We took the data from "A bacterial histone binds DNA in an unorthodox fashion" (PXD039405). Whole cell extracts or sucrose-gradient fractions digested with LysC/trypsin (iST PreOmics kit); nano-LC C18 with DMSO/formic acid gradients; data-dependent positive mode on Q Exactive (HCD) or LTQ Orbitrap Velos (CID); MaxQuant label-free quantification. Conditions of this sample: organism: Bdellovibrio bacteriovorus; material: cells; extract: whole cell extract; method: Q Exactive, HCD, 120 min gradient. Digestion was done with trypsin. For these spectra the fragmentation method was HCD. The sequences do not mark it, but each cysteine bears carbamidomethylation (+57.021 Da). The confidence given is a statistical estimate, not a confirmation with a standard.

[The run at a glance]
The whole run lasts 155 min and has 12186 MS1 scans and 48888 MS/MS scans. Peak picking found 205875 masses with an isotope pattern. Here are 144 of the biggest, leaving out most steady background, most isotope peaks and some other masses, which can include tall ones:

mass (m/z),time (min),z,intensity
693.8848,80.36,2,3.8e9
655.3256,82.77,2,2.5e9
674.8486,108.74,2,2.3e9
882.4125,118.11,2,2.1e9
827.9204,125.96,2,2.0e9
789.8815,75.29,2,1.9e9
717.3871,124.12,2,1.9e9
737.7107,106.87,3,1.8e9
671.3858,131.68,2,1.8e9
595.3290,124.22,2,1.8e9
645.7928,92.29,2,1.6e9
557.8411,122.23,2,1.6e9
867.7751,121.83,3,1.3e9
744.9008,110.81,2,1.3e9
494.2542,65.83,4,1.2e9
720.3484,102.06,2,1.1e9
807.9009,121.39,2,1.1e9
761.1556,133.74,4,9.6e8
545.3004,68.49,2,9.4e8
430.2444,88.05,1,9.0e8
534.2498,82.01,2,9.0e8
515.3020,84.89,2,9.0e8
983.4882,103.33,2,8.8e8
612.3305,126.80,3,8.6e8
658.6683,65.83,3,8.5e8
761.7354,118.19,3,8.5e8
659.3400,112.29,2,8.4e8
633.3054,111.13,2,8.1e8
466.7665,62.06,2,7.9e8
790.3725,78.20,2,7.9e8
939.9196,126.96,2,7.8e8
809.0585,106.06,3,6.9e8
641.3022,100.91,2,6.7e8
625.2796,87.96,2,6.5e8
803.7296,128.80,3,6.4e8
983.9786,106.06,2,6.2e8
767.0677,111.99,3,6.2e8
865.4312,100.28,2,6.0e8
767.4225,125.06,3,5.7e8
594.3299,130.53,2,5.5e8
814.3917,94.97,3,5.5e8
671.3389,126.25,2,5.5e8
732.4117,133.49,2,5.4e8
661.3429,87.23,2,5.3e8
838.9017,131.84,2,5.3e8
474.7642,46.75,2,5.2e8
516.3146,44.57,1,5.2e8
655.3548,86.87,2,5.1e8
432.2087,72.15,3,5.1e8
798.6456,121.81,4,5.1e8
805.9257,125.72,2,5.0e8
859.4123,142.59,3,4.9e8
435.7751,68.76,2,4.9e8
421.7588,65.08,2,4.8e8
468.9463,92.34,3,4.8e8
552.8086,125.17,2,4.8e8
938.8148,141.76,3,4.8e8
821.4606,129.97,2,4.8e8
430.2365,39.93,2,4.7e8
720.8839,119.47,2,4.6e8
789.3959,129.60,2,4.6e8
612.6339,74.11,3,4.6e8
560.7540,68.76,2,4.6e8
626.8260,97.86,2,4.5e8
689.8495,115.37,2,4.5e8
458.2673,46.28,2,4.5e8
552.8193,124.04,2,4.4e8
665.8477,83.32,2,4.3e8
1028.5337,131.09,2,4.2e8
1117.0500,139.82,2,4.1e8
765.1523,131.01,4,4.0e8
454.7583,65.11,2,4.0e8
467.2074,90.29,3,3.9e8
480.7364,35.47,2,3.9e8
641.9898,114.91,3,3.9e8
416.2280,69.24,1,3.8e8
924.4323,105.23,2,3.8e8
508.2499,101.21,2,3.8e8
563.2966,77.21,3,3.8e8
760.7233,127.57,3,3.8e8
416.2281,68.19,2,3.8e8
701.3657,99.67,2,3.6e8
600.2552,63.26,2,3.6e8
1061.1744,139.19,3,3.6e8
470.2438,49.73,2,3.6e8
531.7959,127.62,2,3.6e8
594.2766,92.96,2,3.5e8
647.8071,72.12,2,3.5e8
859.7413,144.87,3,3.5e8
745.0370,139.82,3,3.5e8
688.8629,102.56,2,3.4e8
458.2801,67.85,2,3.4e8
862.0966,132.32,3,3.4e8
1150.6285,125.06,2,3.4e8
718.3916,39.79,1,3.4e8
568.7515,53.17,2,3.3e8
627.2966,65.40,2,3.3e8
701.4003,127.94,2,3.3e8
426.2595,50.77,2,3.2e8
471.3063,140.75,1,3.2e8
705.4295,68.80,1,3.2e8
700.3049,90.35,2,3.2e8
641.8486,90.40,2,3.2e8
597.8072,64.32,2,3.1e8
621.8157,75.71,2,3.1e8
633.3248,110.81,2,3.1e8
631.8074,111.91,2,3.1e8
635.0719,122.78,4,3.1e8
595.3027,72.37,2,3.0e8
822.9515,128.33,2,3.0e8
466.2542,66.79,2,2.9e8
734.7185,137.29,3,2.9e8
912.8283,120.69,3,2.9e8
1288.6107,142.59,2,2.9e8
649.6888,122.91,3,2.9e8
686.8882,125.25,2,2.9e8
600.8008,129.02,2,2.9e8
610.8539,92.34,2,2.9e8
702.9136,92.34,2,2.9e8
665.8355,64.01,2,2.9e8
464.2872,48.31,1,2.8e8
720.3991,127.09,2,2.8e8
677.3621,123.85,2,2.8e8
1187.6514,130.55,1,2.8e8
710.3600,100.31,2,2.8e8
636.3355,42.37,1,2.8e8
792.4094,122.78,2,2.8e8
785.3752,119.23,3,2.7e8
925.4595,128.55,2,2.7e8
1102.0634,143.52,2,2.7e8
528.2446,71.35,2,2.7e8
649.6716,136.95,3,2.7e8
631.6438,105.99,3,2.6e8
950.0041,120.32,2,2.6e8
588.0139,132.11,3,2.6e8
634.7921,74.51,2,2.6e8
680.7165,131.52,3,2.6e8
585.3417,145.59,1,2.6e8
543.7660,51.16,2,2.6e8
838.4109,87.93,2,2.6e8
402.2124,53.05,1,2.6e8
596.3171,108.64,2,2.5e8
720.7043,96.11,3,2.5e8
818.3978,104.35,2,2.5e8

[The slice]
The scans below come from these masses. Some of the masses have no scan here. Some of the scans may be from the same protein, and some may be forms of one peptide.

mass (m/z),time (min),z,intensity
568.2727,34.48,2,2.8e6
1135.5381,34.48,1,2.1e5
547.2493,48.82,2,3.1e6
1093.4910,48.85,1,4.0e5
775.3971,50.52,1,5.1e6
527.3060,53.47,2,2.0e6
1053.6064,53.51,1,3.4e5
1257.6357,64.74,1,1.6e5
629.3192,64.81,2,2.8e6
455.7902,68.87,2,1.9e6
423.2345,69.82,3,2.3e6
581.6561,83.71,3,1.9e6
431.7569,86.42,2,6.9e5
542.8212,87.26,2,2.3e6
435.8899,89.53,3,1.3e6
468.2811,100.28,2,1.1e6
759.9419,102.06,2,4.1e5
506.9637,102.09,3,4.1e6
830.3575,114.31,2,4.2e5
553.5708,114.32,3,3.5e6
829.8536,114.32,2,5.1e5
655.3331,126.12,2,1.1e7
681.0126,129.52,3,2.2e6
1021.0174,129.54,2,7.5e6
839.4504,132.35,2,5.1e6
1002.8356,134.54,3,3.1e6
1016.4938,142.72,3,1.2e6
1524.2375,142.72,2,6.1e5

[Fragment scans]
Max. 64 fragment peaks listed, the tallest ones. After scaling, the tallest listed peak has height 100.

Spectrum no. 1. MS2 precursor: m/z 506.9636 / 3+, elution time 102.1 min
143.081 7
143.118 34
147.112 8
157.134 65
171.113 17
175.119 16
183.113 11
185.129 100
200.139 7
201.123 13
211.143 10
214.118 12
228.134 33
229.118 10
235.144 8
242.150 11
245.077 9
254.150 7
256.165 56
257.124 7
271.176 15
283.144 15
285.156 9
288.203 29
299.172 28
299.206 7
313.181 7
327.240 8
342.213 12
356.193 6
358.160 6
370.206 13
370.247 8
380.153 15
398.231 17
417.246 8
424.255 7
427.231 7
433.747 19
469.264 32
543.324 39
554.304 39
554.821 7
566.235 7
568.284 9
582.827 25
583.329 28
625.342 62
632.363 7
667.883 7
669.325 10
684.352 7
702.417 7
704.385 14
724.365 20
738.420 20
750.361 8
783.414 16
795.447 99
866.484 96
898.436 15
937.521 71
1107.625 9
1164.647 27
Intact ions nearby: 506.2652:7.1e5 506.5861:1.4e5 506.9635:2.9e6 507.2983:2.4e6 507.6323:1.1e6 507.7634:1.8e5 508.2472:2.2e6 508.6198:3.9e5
Hits:
1. LAAVGGLAAGIAHEIR - 0.99
From: histidine kinase (pilS, Q6MMW1)
Assigned peaks: 175.119: y1; 288.203: y2; 417.246: y3; 554.304: y4; 625.342: y5; 738.420: y6; 795.447: y7; 398.231: y7^2+; 866.484: y8; 433.747: y8^2+; 937.521: y9; 469.264: y9^2+; 1107.625: y11; 1164.647: y12; 582.827: y12^2+; 632.363: y13^2+; 667.883: y14^2+; 185.129: b2; 256.165: b3; 271.176: y2-NH3; 157.134: a2; 143.081: internal AA; 143.118: internal AV-CO; 171.113: internal AV; 214.118: internal VGG; 228.134: internal AVG; 242.150: internal AAV; 285.156: internal AVGG; 299.172: internal AAVG; 583.329: y12^2+ isotope

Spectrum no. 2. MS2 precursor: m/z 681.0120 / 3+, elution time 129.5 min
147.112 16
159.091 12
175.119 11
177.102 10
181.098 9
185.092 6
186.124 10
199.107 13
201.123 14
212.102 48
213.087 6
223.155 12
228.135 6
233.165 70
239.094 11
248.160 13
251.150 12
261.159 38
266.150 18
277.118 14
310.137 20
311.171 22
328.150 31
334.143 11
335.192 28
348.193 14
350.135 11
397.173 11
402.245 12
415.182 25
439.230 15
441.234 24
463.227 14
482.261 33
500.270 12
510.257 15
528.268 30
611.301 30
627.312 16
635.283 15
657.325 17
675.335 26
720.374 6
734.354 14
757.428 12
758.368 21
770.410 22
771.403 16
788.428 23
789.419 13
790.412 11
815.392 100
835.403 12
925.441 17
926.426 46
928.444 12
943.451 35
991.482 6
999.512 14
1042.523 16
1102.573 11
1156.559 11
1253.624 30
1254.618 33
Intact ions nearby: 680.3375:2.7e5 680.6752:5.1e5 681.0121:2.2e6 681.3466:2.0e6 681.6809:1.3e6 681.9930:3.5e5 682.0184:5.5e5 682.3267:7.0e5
Hits:
1. FLSPTELPNVQGFEFSTK - 0.99
From: SigmaB regulation protein RsbU (rsbU, Q6MQB5)
Assigned peaks: 147.112: y1; 248.160: y2; 335.192: y3; 482.261: y4; 611.301: y5; 758.368: y6; 815.392: y7; 943.451: y8; 1042.523: y9; 1156.559: y10; 1253.624: y11; 627.312: y11^2+; 261.159: b2; 348.193: b3; 675.335: b6; 788.428: b7; 999.512: b9; 925.441: y8-H2O; 926.426: y8-NH3; 463.227: y8-H2O^2+; 657.325: b6-H2O; 770.410: b7-H2O; 233.165: a2; 181.098: internal PT-H2O; 185.092: internal SP; 199.107: internal PT; 201.123: internal LS; 212.102: internal PN; 228.135: internal VQ; 277.118: internal FE; 310.137: internal PTE-H2O; 311.171: internal PNV; 328.150: internal PTE; 415.182: internal SPTE; 439.230: internal PNVQ; 441.234: internal PTEL; 1254.618: y11 isotope

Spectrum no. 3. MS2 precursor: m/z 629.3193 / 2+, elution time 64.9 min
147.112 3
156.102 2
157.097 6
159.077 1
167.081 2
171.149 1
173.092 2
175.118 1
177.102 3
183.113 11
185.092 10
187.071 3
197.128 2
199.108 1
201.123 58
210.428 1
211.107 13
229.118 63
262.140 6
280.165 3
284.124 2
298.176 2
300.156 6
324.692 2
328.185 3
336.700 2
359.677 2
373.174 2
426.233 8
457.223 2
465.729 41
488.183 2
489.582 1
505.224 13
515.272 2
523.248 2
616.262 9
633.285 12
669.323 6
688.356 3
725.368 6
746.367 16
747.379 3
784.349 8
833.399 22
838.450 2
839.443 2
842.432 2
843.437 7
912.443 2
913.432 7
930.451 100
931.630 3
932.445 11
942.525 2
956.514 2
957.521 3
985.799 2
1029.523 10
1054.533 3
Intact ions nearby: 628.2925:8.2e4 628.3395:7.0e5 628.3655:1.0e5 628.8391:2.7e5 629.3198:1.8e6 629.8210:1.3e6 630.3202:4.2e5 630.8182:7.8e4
Hits:
1. EVVPSIQNEDK - 0.99
From: SigmaB regulation protein RsbU (rsbU, Q6MQB5)
Assigned peaks: 147.112: y1; 262.140: y2; 505.224: y4; 633.285: y5; 746.367: y6; 833.399: y7; 930.451: y8; 465.729: y8^2+; 1029.523: y9; 229.118: b2; 328.185: b3; 373.174: y3-H2O; 616.262: y5-NH3; 912.443: y8-H2O; 913.432: y8-NH3; 211.107: b2-H2O; 201.123: a2; 157.097: internal PS-CO; 167.081: internal PS-H2O; 185.092: internal PS; 197.128: internal VP; 280.165: internal PSI-H2O; 298.176: internal PSI; 426.233: internal PSIQ; 669.323: internal PSIQNE

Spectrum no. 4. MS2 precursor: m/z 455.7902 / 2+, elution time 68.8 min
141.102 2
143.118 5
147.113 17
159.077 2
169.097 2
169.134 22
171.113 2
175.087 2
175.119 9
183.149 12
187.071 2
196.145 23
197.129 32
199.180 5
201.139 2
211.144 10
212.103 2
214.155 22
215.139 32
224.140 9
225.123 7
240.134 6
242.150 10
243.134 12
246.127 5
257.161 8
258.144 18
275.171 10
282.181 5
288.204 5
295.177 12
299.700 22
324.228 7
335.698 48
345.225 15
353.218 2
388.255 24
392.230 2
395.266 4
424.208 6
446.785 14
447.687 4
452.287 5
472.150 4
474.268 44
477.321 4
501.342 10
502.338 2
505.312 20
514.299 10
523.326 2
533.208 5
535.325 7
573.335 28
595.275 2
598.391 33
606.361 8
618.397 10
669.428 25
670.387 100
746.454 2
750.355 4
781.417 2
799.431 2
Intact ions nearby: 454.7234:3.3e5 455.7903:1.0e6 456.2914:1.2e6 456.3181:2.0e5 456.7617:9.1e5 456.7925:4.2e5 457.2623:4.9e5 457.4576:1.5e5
Hits:
1. QIAPILQK - 0.99
From: Penicillin-binding protein (Bd0141, Q6MRE6)
Assigned peaks: 147.113: y1; 275.171: y2; 388.255: y3; 501.342: y4; 598.391: y5; 299.700: y5^2+; 669.428: y6; 242.150: b2; 523.326: b5; 257.161: y2-H2O; 258.144: y2-NH3; 224.140: b2-H2O; 225.123: b2-NH3; 295.177: b3-H2O; 392.230: b4-H2O; 505.312: b5-H2O; 618.397: b6-H2O; 746.454: b7-H2O; 214.155: a2; 446.785: parent-H2O^2+; 282.181: internal IAP; 324.228: internal PIL; 395.266: internal IAPI; 452.287: internal PILQ

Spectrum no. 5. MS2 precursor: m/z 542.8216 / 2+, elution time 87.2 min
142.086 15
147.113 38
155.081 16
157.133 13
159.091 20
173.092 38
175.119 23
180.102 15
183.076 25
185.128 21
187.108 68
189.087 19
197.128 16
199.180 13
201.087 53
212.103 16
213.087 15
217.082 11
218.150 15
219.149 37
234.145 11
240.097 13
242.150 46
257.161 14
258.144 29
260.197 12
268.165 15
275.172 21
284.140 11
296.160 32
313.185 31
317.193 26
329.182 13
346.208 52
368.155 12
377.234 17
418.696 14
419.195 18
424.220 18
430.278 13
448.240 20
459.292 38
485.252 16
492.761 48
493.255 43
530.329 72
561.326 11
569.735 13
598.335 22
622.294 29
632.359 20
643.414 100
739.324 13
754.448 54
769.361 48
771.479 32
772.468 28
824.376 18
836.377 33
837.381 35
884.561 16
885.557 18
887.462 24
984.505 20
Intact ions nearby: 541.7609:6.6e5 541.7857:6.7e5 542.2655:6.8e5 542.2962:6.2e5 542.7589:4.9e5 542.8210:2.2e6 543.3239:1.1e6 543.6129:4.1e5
Hits:
1. EALQLALAQK - 0.99
From: Haem-binding uptake Tiki superfamily ChaN domain-containing protein (Bd2106, Q6MLA7)
Assigned peaks: 147.113: y1; 275.172: y2; 346.208: y3; 459.292: y4; 530.329: y5; 643.414: y6; 771.479: y7; 884.561: y8; 201.087: b2; 257.161: y2-H2O; 258.144: y2-NH3; 329.182: y3-NH3; 754.448: y7-NH3; 183.076: b2-H2O; 296.160: b3-H2O; 424.220: b4-H2O; 173.092: a2; 313.185: internal ALQ; 885.557: y8 isotope

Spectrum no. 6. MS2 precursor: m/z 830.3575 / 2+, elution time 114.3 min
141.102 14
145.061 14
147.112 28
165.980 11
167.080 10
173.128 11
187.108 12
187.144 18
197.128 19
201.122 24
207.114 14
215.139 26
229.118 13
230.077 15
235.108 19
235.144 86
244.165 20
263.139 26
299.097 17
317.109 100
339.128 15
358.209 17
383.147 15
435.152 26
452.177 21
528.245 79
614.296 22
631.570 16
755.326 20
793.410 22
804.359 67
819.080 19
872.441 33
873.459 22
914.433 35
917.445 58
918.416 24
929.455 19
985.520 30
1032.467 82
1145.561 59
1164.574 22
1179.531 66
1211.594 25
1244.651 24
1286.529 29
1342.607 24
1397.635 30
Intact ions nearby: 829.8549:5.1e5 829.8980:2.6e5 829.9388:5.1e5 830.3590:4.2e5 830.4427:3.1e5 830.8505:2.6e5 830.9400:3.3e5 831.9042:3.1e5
Hits:
1. SGGDYFDIFEHEDK with an M+1 precursor - 0.99
From: SigmaB regulation protein RsbU (rsbU, Q6MQB5)
Assigned peaks: 147.112: y1; 528.245: y4; 804.359: y6; 917.445: y7; 1032.467: y8; 1179.531: y9; 1342.607: y10; 145.061: b2; 317.109: b4; 299.097: b4-H2O; 230.077: internal GGD

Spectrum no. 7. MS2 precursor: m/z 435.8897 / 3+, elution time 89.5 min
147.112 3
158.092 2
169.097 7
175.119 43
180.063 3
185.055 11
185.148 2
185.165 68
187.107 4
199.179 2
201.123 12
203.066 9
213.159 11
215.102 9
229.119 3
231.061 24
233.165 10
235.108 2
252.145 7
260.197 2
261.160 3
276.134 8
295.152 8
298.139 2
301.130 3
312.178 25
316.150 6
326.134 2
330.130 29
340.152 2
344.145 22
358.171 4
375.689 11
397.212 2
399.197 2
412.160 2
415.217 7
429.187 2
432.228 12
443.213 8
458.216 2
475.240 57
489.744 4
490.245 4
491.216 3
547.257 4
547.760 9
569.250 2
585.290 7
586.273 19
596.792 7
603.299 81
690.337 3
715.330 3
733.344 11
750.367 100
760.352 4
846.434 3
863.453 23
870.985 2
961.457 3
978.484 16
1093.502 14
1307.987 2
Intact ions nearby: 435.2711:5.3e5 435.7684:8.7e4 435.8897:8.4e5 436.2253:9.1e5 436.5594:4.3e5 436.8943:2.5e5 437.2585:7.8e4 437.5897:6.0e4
Hits:
1. IVDDLFQYHR - 0.99
From: Penicillin-binding protein (Bd0141, Q6MRE6)
Assigned peaks: 175.119: y1; 312.178: y2; 475.240: y3; 603.299: y4; 750.367: y5; 375.689: y5^2+; 863.453: y6; 432.228: y6^2+; 978.484: y7; 489.744: y7^2+; 1093.502: y8; 547.257: y8^2+; 596.792: y9^2+; 213.159: b2; 443.213: b4; 158.092: y1-NH3; 295.152: y2-NH3; 458.216: y3-NH3; 585.290: y4-H2O; 586.273: y4-NH3; 733.344: y5-NH3; 846.434: y6-NH3; 961.457: y7-NH3; 185.165: a2; 415.217: a4; 187.107: internal VD-CO; 201.123: internal DL-CO; 203.066: internal DD-CO; 215.102: internal VD; 229.119: internal DL; 231.061: internal DD; 233.165: internal LF-CO; 261.160: internal LF; 276.134: internal FQ; 301.130: internal YH; 330.130: internal VDD; 344.145: internal DDL; 429.187: internal QYH; 491.216: internal DDLF; 490.245: y7^2+ isotope

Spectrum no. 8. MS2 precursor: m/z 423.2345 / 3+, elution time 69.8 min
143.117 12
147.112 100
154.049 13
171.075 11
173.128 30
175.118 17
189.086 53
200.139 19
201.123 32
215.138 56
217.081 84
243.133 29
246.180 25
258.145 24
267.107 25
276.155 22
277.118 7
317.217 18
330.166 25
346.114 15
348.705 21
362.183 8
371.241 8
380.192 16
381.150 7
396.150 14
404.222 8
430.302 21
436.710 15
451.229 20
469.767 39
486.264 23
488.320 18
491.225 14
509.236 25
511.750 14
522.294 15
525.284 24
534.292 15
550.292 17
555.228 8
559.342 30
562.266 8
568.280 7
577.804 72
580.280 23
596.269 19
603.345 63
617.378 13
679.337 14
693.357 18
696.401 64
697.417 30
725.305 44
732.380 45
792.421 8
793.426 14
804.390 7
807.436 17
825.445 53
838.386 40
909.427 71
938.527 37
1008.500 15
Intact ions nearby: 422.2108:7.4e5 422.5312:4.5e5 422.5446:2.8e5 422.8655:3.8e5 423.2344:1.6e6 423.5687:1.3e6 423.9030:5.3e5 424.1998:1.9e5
Hits:
1. ISELEHELAVK - 0.99
From: SigmaB regulation protein RsbU (rsbU, Q6MQB5)
Assigned peaks: 147.112: y1; 246.180: y2; 317.217: y3; 430.302: y4; 559.342: y5; 696.401: y6; 348.705: y6^2+; 825.445: y7; 938.527: y8; 469.767: y8^2+; 534.292: y9^2+; 577.804: y10^2+; 201.123: b2; 330.166: b3; 838.386: b7; 807.436: y7-H2O; 404.222: y7-H2O^2+; 525.284: y9-H2O^2+; 173.128: a2; 362.183: internal LEH-H2O; 380.192: internal LEH; 396.150: internal EHE; 451.229: internal HELA; 509.236: internal ELEH

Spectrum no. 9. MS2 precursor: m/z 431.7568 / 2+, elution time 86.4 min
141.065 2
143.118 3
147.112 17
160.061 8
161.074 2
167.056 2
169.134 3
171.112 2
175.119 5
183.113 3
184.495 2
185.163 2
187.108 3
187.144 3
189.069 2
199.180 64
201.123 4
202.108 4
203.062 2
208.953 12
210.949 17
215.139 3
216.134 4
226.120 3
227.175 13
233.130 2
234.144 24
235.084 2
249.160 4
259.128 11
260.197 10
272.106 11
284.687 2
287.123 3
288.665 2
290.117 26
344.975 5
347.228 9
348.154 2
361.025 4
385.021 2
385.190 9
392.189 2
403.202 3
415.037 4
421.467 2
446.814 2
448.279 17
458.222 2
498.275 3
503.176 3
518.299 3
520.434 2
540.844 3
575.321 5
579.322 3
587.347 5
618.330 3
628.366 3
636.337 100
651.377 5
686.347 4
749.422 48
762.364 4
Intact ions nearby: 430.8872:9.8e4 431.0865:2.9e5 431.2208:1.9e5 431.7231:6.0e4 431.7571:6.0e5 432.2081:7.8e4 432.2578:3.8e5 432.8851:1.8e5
Hits:
1. ILGMTLSK - 0.99
From: histidine kinase (pilS, Q6MMW1)
Assigned peaks: 147.112: y1; 234.144: y2; 347.228: y3; 448.279: y4; 579.322: y5; 636.337: y6; 749.422: y7; 227.175: b2; 216.134: y2-H2O; 618.330: y6-H2O; 498.275: b5-H2O; 199.180: a2; 143.118: internal LG-CO; 161.074: internal GM-CO; 171.112: internal LG; 183.113: internal LS-H2O; 187.144: internal TL-CO; 189.069: internal GM; 201.123: internal LS; 215.139: internal TL; 272.106: internal GMT-H2O; 290.117: internal GMT; 403.202: internal LGMT

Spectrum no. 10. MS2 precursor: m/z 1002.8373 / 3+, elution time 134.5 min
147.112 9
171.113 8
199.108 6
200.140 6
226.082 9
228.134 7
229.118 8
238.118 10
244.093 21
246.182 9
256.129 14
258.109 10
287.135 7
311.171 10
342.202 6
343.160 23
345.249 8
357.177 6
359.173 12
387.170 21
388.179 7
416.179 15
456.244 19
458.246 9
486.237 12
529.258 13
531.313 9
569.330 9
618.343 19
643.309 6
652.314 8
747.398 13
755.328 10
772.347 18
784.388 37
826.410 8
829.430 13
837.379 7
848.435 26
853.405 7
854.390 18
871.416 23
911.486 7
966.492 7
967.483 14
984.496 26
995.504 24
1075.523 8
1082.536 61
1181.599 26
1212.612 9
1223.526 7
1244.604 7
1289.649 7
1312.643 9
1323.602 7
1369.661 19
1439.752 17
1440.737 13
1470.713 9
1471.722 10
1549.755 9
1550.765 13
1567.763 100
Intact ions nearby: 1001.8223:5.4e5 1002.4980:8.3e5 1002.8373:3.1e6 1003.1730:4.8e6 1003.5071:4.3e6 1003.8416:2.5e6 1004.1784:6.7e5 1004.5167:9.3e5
Hits:
1. SAQELNEVLVENIPTGMVSFTESGEVVK - 0.99
From: histidine kinase (pilS, Q6MMW1)
Assigned peaks: 147.112: y1; 246.182: y2; 345.249: y3; 531.313: y5; 618.343: y6; 747.398: y7; 848.435: y8; 995.504: y9; 1082.536: y10; 1181.599: y11; 1312.643: y12; 1369.661: y13; 1470.713: y14; 1567.763: y15; 784.388: y15^2+; 287.135: b3; 416.179: b4; 529.258: b5; 643.309: b6; 772.347: b7; 871.416: b8; 984.496: b9; 1212.612: b11; 1439.752: b13; 1549.755: y15-H2O; 755.328: b7-NH3; 853.405: b8-H2O; 854.390: b8-NH3; 966.492: b9-H2O; 967.483: b9-NH3; 171.113: internal PT-CO; 199.108: internal PT; 200.140: internal LN-CO; 226.082: internal NE-H2O; 228.134: internal LN; 229.118: internal EV; 238.118: internal PTG-H2O; 244.093: internal NE; 256.129: internal PTG; 258.109: internal QE; 342.202: internal EVL; 343.160: internal NEV; 357.177: internal ELN; 387.170: internal PTGM; 456.244: internal LNEV; 486.237: internal PTGMV; 1471.722: y14 isotope; 1550.765: y15-H2O isotope

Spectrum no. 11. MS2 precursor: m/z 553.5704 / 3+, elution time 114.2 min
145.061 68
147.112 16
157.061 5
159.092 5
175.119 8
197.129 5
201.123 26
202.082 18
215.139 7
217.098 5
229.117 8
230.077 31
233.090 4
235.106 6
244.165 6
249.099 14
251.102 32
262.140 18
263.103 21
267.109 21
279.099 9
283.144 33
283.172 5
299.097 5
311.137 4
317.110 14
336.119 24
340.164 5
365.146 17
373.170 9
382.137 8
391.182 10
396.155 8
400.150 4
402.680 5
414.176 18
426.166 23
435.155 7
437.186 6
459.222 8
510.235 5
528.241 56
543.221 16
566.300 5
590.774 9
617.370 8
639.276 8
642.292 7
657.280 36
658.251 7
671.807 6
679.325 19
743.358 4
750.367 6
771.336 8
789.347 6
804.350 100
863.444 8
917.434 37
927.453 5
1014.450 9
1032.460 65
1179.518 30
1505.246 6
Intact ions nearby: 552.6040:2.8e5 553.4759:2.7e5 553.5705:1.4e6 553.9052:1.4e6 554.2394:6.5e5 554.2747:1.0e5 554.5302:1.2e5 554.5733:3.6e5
Hits:
1. SGGDYFDIFEHEDK - 0.99
From: SigmaB regulation protein RsbU (rsbU, Q6MQB5)
Assigned peaks: 147.112: y1; 262.140: y2; 391.182: y3; 528.241: y4; 657.280: y5; 804.350: y6; 402.680: y6^2+; 917.434: y7; 459.222: y7^2+; 1032.460: y8; 1179.518: y9; 671.807: y10^2+; 145.061: b2; 202.082: b3; 317.110: b4; 373.170: y3-H2O; 510.235: y4-H2O; 639.276: y5-H2O; 1014.450: y8-H2O; 299.097: b4-H2O; 201.123: internal DI-CO; 229.117: internal DI; 230.077: internal GGD; 235.106: internal FD-CO; 249.099: internal EH-H2O; 251.102: internal DY-CO; 263.103: internal FD; 267.109: internal EH; 279.099: internal DY; 283.144: internal YF-CO; 311.137: internal YF; 336.119: internal GDY; 382.137: internal HED; 396.155: internal EHE; 414.176: internal FEH; 426.166: internal DYF; 543.221: internal FEHE

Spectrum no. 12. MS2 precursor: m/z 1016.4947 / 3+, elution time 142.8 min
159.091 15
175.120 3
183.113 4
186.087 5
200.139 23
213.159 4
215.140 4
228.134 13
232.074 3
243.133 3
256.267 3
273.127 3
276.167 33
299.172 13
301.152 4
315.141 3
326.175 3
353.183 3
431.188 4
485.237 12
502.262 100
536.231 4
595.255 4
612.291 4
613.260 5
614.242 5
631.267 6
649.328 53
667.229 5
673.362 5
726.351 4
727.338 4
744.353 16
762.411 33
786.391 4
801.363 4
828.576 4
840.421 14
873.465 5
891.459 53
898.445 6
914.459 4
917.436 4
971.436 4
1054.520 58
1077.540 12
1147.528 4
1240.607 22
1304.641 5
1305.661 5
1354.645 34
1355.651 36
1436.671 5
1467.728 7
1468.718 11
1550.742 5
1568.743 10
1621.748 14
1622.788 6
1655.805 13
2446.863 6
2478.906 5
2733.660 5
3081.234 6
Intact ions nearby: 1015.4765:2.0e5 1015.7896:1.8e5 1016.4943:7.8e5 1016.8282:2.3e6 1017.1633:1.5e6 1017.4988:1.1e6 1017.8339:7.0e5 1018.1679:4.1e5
Hits:
1. ANSSAAEILGYSDLSTLNWYELFPETR - 0.99
From: histidine kinase (pilS, Q6MMW1)
Assigned peaks: 175.120: y1; 276.167: y2; 502.262: y4; 649.328: y5; 762.411: y6; 891.459: y7; 1054.520: y8; 1240.607: y9; 1354.645: y10; 1467.728: y11; 1655.805: y13; 186.087: b2; 431.188: b5; 631.267: b7; 744.353: b8; 914.459: b10; 485.237: y4-NH3; 612.291: y9-NH3^2+; 613.260: b7-H2O; 614.242: b7-NH3; 1147.528: b12-NH3; 200.139: internal LN-CO; 215.140: internal TL; 228.134: internal LN; 243.133: internal EI; 159.091: immonium W; 1355.651: y10 isotope

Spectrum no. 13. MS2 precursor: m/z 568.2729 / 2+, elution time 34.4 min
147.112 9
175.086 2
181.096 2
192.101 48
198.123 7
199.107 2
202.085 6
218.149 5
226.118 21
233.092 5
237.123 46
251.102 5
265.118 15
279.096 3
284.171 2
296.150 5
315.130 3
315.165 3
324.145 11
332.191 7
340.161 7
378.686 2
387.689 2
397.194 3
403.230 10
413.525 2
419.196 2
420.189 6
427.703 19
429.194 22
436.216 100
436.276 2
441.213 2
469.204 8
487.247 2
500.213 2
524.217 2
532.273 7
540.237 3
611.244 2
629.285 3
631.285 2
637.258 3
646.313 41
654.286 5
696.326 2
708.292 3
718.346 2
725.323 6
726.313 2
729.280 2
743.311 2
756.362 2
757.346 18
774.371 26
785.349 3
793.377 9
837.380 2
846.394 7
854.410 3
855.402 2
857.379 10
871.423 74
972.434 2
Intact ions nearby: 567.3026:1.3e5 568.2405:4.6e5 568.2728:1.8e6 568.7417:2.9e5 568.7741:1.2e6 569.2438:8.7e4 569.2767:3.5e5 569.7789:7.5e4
Hits:
1. YTPQNEANAK - 0.99
From: histidine kinase (pilS, Q6MMW1)
Assigned peaks: 147.112: y1; 218.149: y2; 332.191: y3; 403.230: y4; 532.273: y5; 646.313: y6; 774.371: y7; 387.689: y7^2+; 871.423: y8; 436.216: y8^2+; 265.118: b2; 315.165: y3-NH3; 629.285: y6-NH3; 756.362: y7-H2O; 757.346: y7-NH3; 378.686: y7-H2O^2+; 427.703: y8-NH3^2+; 237.123: a2; 181.096: internal TP-H2O; 198.123: internal PQ-CO; 199.107: internal TP; 226.118: internal PQ; 315.130: internal NEA; 340.161: internal PQN; 469.204: internal PQNE; 540.237: internal PQNEA; 654.286: internal PQNEAN

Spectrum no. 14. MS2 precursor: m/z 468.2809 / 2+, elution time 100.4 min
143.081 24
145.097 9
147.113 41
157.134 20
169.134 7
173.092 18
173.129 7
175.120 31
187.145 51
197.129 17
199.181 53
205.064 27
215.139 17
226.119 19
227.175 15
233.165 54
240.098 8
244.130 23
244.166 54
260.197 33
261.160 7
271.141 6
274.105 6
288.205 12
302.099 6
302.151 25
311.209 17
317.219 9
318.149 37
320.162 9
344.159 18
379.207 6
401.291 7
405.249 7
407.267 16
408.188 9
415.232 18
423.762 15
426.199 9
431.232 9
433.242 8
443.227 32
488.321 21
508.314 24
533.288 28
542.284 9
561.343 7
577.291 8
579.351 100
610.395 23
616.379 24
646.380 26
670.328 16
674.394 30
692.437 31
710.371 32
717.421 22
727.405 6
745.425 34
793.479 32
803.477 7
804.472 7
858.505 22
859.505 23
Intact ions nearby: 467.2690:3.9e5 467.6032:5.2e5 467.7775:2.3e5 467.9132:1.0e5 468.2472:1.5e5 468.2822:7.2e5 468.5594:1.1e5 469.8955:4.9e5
Hits:
1. AATLATFLK - 0.99
From: Haem-binding uptake Tiki superfamily ChaN domain-containing protein (Bd2106, Q6MLA7)
Assigned peaks: 147.113: y1; 260.197: y2; 407.267: y3; 508.314: y4; 579.351: y5; 692.437: y6; 793.479: y7; 143.081: b2; 244.130: b3; 561.343: y5-H2O; 423.762: y8-H2O^2+; 226.119: b3-H2O; 302.151: internal ATF-H2O; 320.162: internal ATF; 433.242: internal LATF

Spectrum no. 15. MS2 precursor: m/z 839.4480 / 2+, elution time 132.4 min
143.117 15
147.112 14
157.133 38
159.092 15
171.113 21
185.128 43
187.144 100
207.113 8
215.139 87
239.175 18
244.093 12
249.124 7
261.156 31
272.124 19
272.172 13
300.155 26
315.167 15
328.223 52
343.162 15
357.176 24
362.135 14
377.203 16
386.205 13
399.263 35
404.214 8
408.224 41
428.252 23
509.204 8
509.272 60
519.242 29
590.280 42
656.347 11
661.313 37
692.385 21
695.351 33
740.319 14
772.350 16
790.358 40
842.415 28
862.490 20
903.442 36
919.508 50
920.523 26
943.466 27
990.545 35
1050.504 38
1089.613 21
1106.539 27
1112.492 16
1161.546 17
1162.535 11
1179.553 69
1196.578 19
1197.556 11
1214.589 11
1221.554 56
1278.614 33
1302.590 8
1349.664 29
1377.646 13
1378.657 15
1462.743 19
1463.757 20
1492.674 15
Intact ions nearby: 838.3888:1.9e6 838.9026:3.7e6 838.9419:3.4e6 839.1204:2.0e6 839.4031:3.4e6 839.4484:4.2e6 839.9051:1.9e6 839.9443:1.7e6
Hits:
1. TILAVEFLEAADQEK with an M+1 precursor - 0.90
From: Haem-binding uptake Tiki superfamily ChaN domain-containing protein (Bd2106, Q6MLA7)
Assigned peaks: 147.112: y1; 404.214: y3; 519.242: y4; 590.280: y5; 661.313: y6; 790.358: y7; 903.442: y8; 1050.504: y9; 1179.553: y10; 1278.614: y11; 1349.664: y12; 1462.743: y13; 215.139: b2; 328.223: b3; 399.263: b4; 386.205: y3-H2O; 772.350: y7-H2O; 1161.546: y10-H2O; 1162.535: y10-NH3; 187.144: a2; 143.117: internal AV-CO; 157.133: internal LA-CO; 171.113: internal AV; 185.128: internal LA; 244.093: internal DQ; 272.124: internal EAA; 300.155: internal AVE; 1463.757: y13 isotope

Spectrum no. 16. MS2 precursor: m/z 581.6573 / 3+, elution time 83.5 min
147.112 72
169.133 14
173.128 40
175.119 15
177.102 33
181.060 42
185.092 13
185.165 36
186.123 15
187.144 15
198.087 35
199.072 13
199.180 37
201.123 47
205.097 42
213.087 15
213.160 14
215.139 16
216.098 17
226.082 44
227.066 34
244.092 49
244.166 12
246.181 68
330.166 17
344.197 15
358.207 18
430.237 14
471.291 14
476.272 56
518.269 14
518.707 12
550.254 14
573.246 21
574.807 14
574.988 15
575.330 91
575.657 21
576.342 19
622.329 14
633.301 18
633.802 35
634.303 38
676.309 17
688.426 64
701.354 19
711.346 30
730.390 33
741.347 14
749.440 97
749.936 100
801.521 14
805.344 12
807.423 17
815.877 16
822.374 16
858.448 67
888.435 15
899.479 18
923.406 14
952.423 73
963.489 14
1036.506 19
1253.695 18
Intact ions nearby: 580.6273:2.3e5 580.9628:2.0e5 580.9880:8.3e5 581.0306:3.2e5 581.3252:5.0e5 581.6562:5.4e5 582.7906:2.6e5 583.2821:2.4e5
Hits:
1. QDPVRDQTLIVTEVK with an M+2 precursor - 0.99
From: SigmaB regulation protein RsbU (rsbU, Q6MQB5)
Assigned peaks: 147.112: y1; 246.181: y2; 476.272: y4; 575.330: y5; 688.426: y6; 801.521: y7; 749.440: y13^2+; 244.092: b2; 711.346: b6; 226.082: b2-H2O; 227.066: b2-NH3; 822.374: b7-NH3; 923.406: b8-NH3; 1036.506: b9-NH3; 518.269: b9-H2O^2+; 574.807: b10-H2O^2+; 216.098: a2; 574.988: parent-H2O^3+; 330.166: internal VTE; 749.936: y13^2+ isotope

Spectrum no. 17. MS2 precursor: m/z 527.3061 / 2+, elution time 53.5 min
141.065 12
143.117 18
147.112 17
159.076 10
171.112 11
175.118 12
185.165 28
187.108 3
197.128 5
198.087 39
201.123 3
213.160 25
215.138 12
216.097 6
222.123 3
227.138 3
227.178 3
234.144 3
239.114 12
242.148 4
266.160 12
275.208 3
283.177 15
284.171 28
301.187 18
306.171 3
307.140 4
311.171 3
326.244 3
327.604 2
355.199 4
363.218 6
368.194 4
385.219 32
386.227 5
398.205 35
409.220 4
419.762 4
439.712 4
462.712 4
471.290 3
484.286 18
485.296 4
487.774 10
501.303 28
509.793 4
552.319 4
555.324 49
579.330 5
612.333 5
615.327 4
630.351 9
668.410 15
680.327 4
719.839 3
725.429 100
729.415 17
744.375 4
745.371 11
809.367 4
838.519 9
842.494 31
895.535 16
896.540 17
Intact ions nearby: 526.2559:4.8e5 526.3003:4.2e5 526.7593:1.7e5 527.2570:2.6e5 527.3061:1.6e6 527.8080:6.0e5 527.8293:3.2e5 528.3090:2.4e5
Hits:
1. GTGLGLAVTHK - 0.99
From: histidine kinase (pilS, Q6MMW1)
Assigned peaks: 147.112: y1; 284.171: y2; 385.219: y3; 484.286: y4; 555.324: y5; 668.410: y6; 725.429: y7; 363.218: y7^2+; 838.519: y8; 419.762: y8^2+; 895.535: y9; 159.076: b2; 216.097: b3; 266.160: y2-H2O; 141.065: b2-H2O; 198.087: b3-H2O; 311.171: b4-H2O; 368.194: b5-H2O; 143.117: internal GL-CO; 171.112: internal GL; 201.123: internal VT; 239.114: internal TH; 242.148: internal GLA; 409.220: internal AVTH; 896.540: y9 isotope
Likely interfering peptide: VLLVEPEKK (2+, m/z 527.83): 213.160: b2; 275.208: y2; 326.244: b3; 501.303: y4; 729.415: y6; 842.494: y7

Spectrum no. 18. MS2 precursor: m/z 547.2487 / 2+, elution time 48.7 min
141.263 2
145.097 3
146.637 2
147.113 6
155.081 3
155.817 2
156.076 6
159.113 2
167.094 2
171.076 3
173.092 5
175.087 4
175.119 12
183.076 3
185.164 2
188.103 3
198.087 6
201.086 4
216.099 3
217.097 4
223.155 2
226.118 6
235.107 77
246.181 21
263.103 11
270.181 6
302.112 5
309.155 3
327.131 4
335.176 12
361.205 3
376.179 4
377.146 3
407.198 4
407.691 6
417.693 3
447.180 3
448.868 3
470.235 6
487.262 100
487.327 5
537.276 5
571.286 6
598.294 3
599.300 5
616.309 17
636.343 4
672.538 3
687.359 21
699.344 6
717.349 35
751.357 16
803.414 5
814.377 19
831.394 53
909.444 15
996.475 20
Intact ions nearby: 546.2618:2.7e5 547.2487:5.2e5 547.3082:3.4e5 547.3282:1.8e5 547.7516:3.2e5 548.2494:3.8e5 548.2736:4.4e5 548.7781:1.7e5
Hits:
1. DFNTEPQSR - 0.99
From: SigmaB regulation protein RsbU (rsbU, Q6MQB5)
Assigned peaks: 175.119: y1; 487.262: y4; 616.309: y5; 717.349: y6; 831.394: y7; 263.103: b2; 377.146: b3; 470.235: y4-NH3; 598.294: y5-H2O; 699.344: y6-H2O; 814.377: y7-NH3; 407.198: y7-H2O^2+; 407.691: y7-NH3^2+; 235.107: a2; 188.103: internal NT-CO; 198.087: internal NT-H2O; 216.099: internal NT; 226.118: internal PQ

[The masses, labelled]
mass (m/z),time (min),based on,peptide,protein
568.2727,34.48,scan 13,YTPQNEANAK,pilS
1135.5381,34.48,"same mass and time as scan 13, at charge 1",YTPQNEANAK,pilS
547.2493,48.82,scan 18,DFNTEPQSR,rsbU
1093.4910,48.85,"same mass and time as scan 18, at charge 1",DFNTEPQSR,rsbU
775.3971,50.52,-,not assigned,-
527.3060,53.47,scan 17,GTGLGLAVTHK,pilS
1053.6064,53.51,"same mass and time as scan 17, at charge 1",GTGLGLAVTHK,pilS
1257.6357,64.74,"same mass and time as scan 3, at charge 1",EVVPSIQNEDK,rsbU
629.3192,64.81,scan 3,EVVPSIQNEDK,rsbU
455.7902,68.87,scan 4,QIAPILQK,Penicillin-binding protein (Q6MRE6)
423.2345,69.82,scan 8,ISELEHELAVK,rsbU
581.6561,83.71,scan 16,QDPVRDQTLIVTEVK with an M+2 precursor,rsbU
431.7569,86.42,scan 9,ILGMTLSK,pilS
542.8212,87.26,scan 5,EALQLALAQK,Haem-binding uptake Tiki superfamily ChaN domain-containing protein (Q6MLA7)
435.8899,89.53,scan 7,IVDDLFQYHR,Penicillin-binding protein (Q6MRE6)
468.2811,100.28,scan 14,AATLATFLK,Haem-binding uptake Tiki superfamily ChaN domain-containing protein (Q6MLA7)
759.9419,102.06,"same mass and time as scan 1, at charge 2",LAAVGGLAAGIAHEIR,pilS
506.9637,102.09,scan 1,LAAVGGLAAGIAHEIR,pilS
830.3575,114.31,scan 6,SGGDYFDIFEHEDK with an M+1 precursor,rsbU
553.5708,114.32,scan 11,SGGDYFDIFEHEDK,rsbU
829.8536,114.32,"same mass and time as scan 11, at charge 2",SGGDYFDIFEHEDK,rsbU
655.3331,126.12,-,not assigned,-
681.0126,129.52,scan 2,FLSPTELPNVQGFEFSTK,rsbU
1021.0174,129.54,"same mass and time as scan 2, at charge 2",FLSPTELPNVQGFEFSTK,rsbU
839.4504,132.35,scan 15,TILAVEFLEAADQEK with an M+1 precursor,Haem-binding uptake Tiki superfamily ChaN domain-containing protein (Q6MLA7)
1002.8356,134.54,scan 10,SAQELNEVLVENIPTGMVSFTESGEVVK,pilS
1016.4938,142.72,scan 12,ANSSAAEILGYSDLSTLNWYELFPETR,pilS
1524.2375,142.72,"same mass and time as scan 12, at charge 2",ANSSAAEILGYSDLSTLNWYELFPETR,pilS

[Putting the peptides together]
- Scans 1, 9, 10, 12, 13 and 17: 6 peptides of histidine kinase (pilS, Q6MMW1). These scans cover residues 191-245, 257-274, 308-323 and 486-496 of its 525 residues.
- Scans 2, 3, 6, 8, 11, 16 and 18: 6 peptides of SigmaB regulation protein RsbU (rsbU, Q6MQB5). These scans cover residues 12-22, 60-77, 84-97, 145-155, 203-211 and 274-288 of its 297 residues.
- Scans 4 and 7: 2 peptides of Penicillin-binding protein (Bd0141, Q6MRE6). These scans cover residues 58-65 and 214-223 of its 277 residues.
- Scans 5, 14 and 15: 3 peptides of Haem-binding uptake Tiki superfamily ChaN domain-containing protein (Bd2106, Q6MLA7). These scans cover residues 122-136, 471-480 and 531-539 of its 572 residues.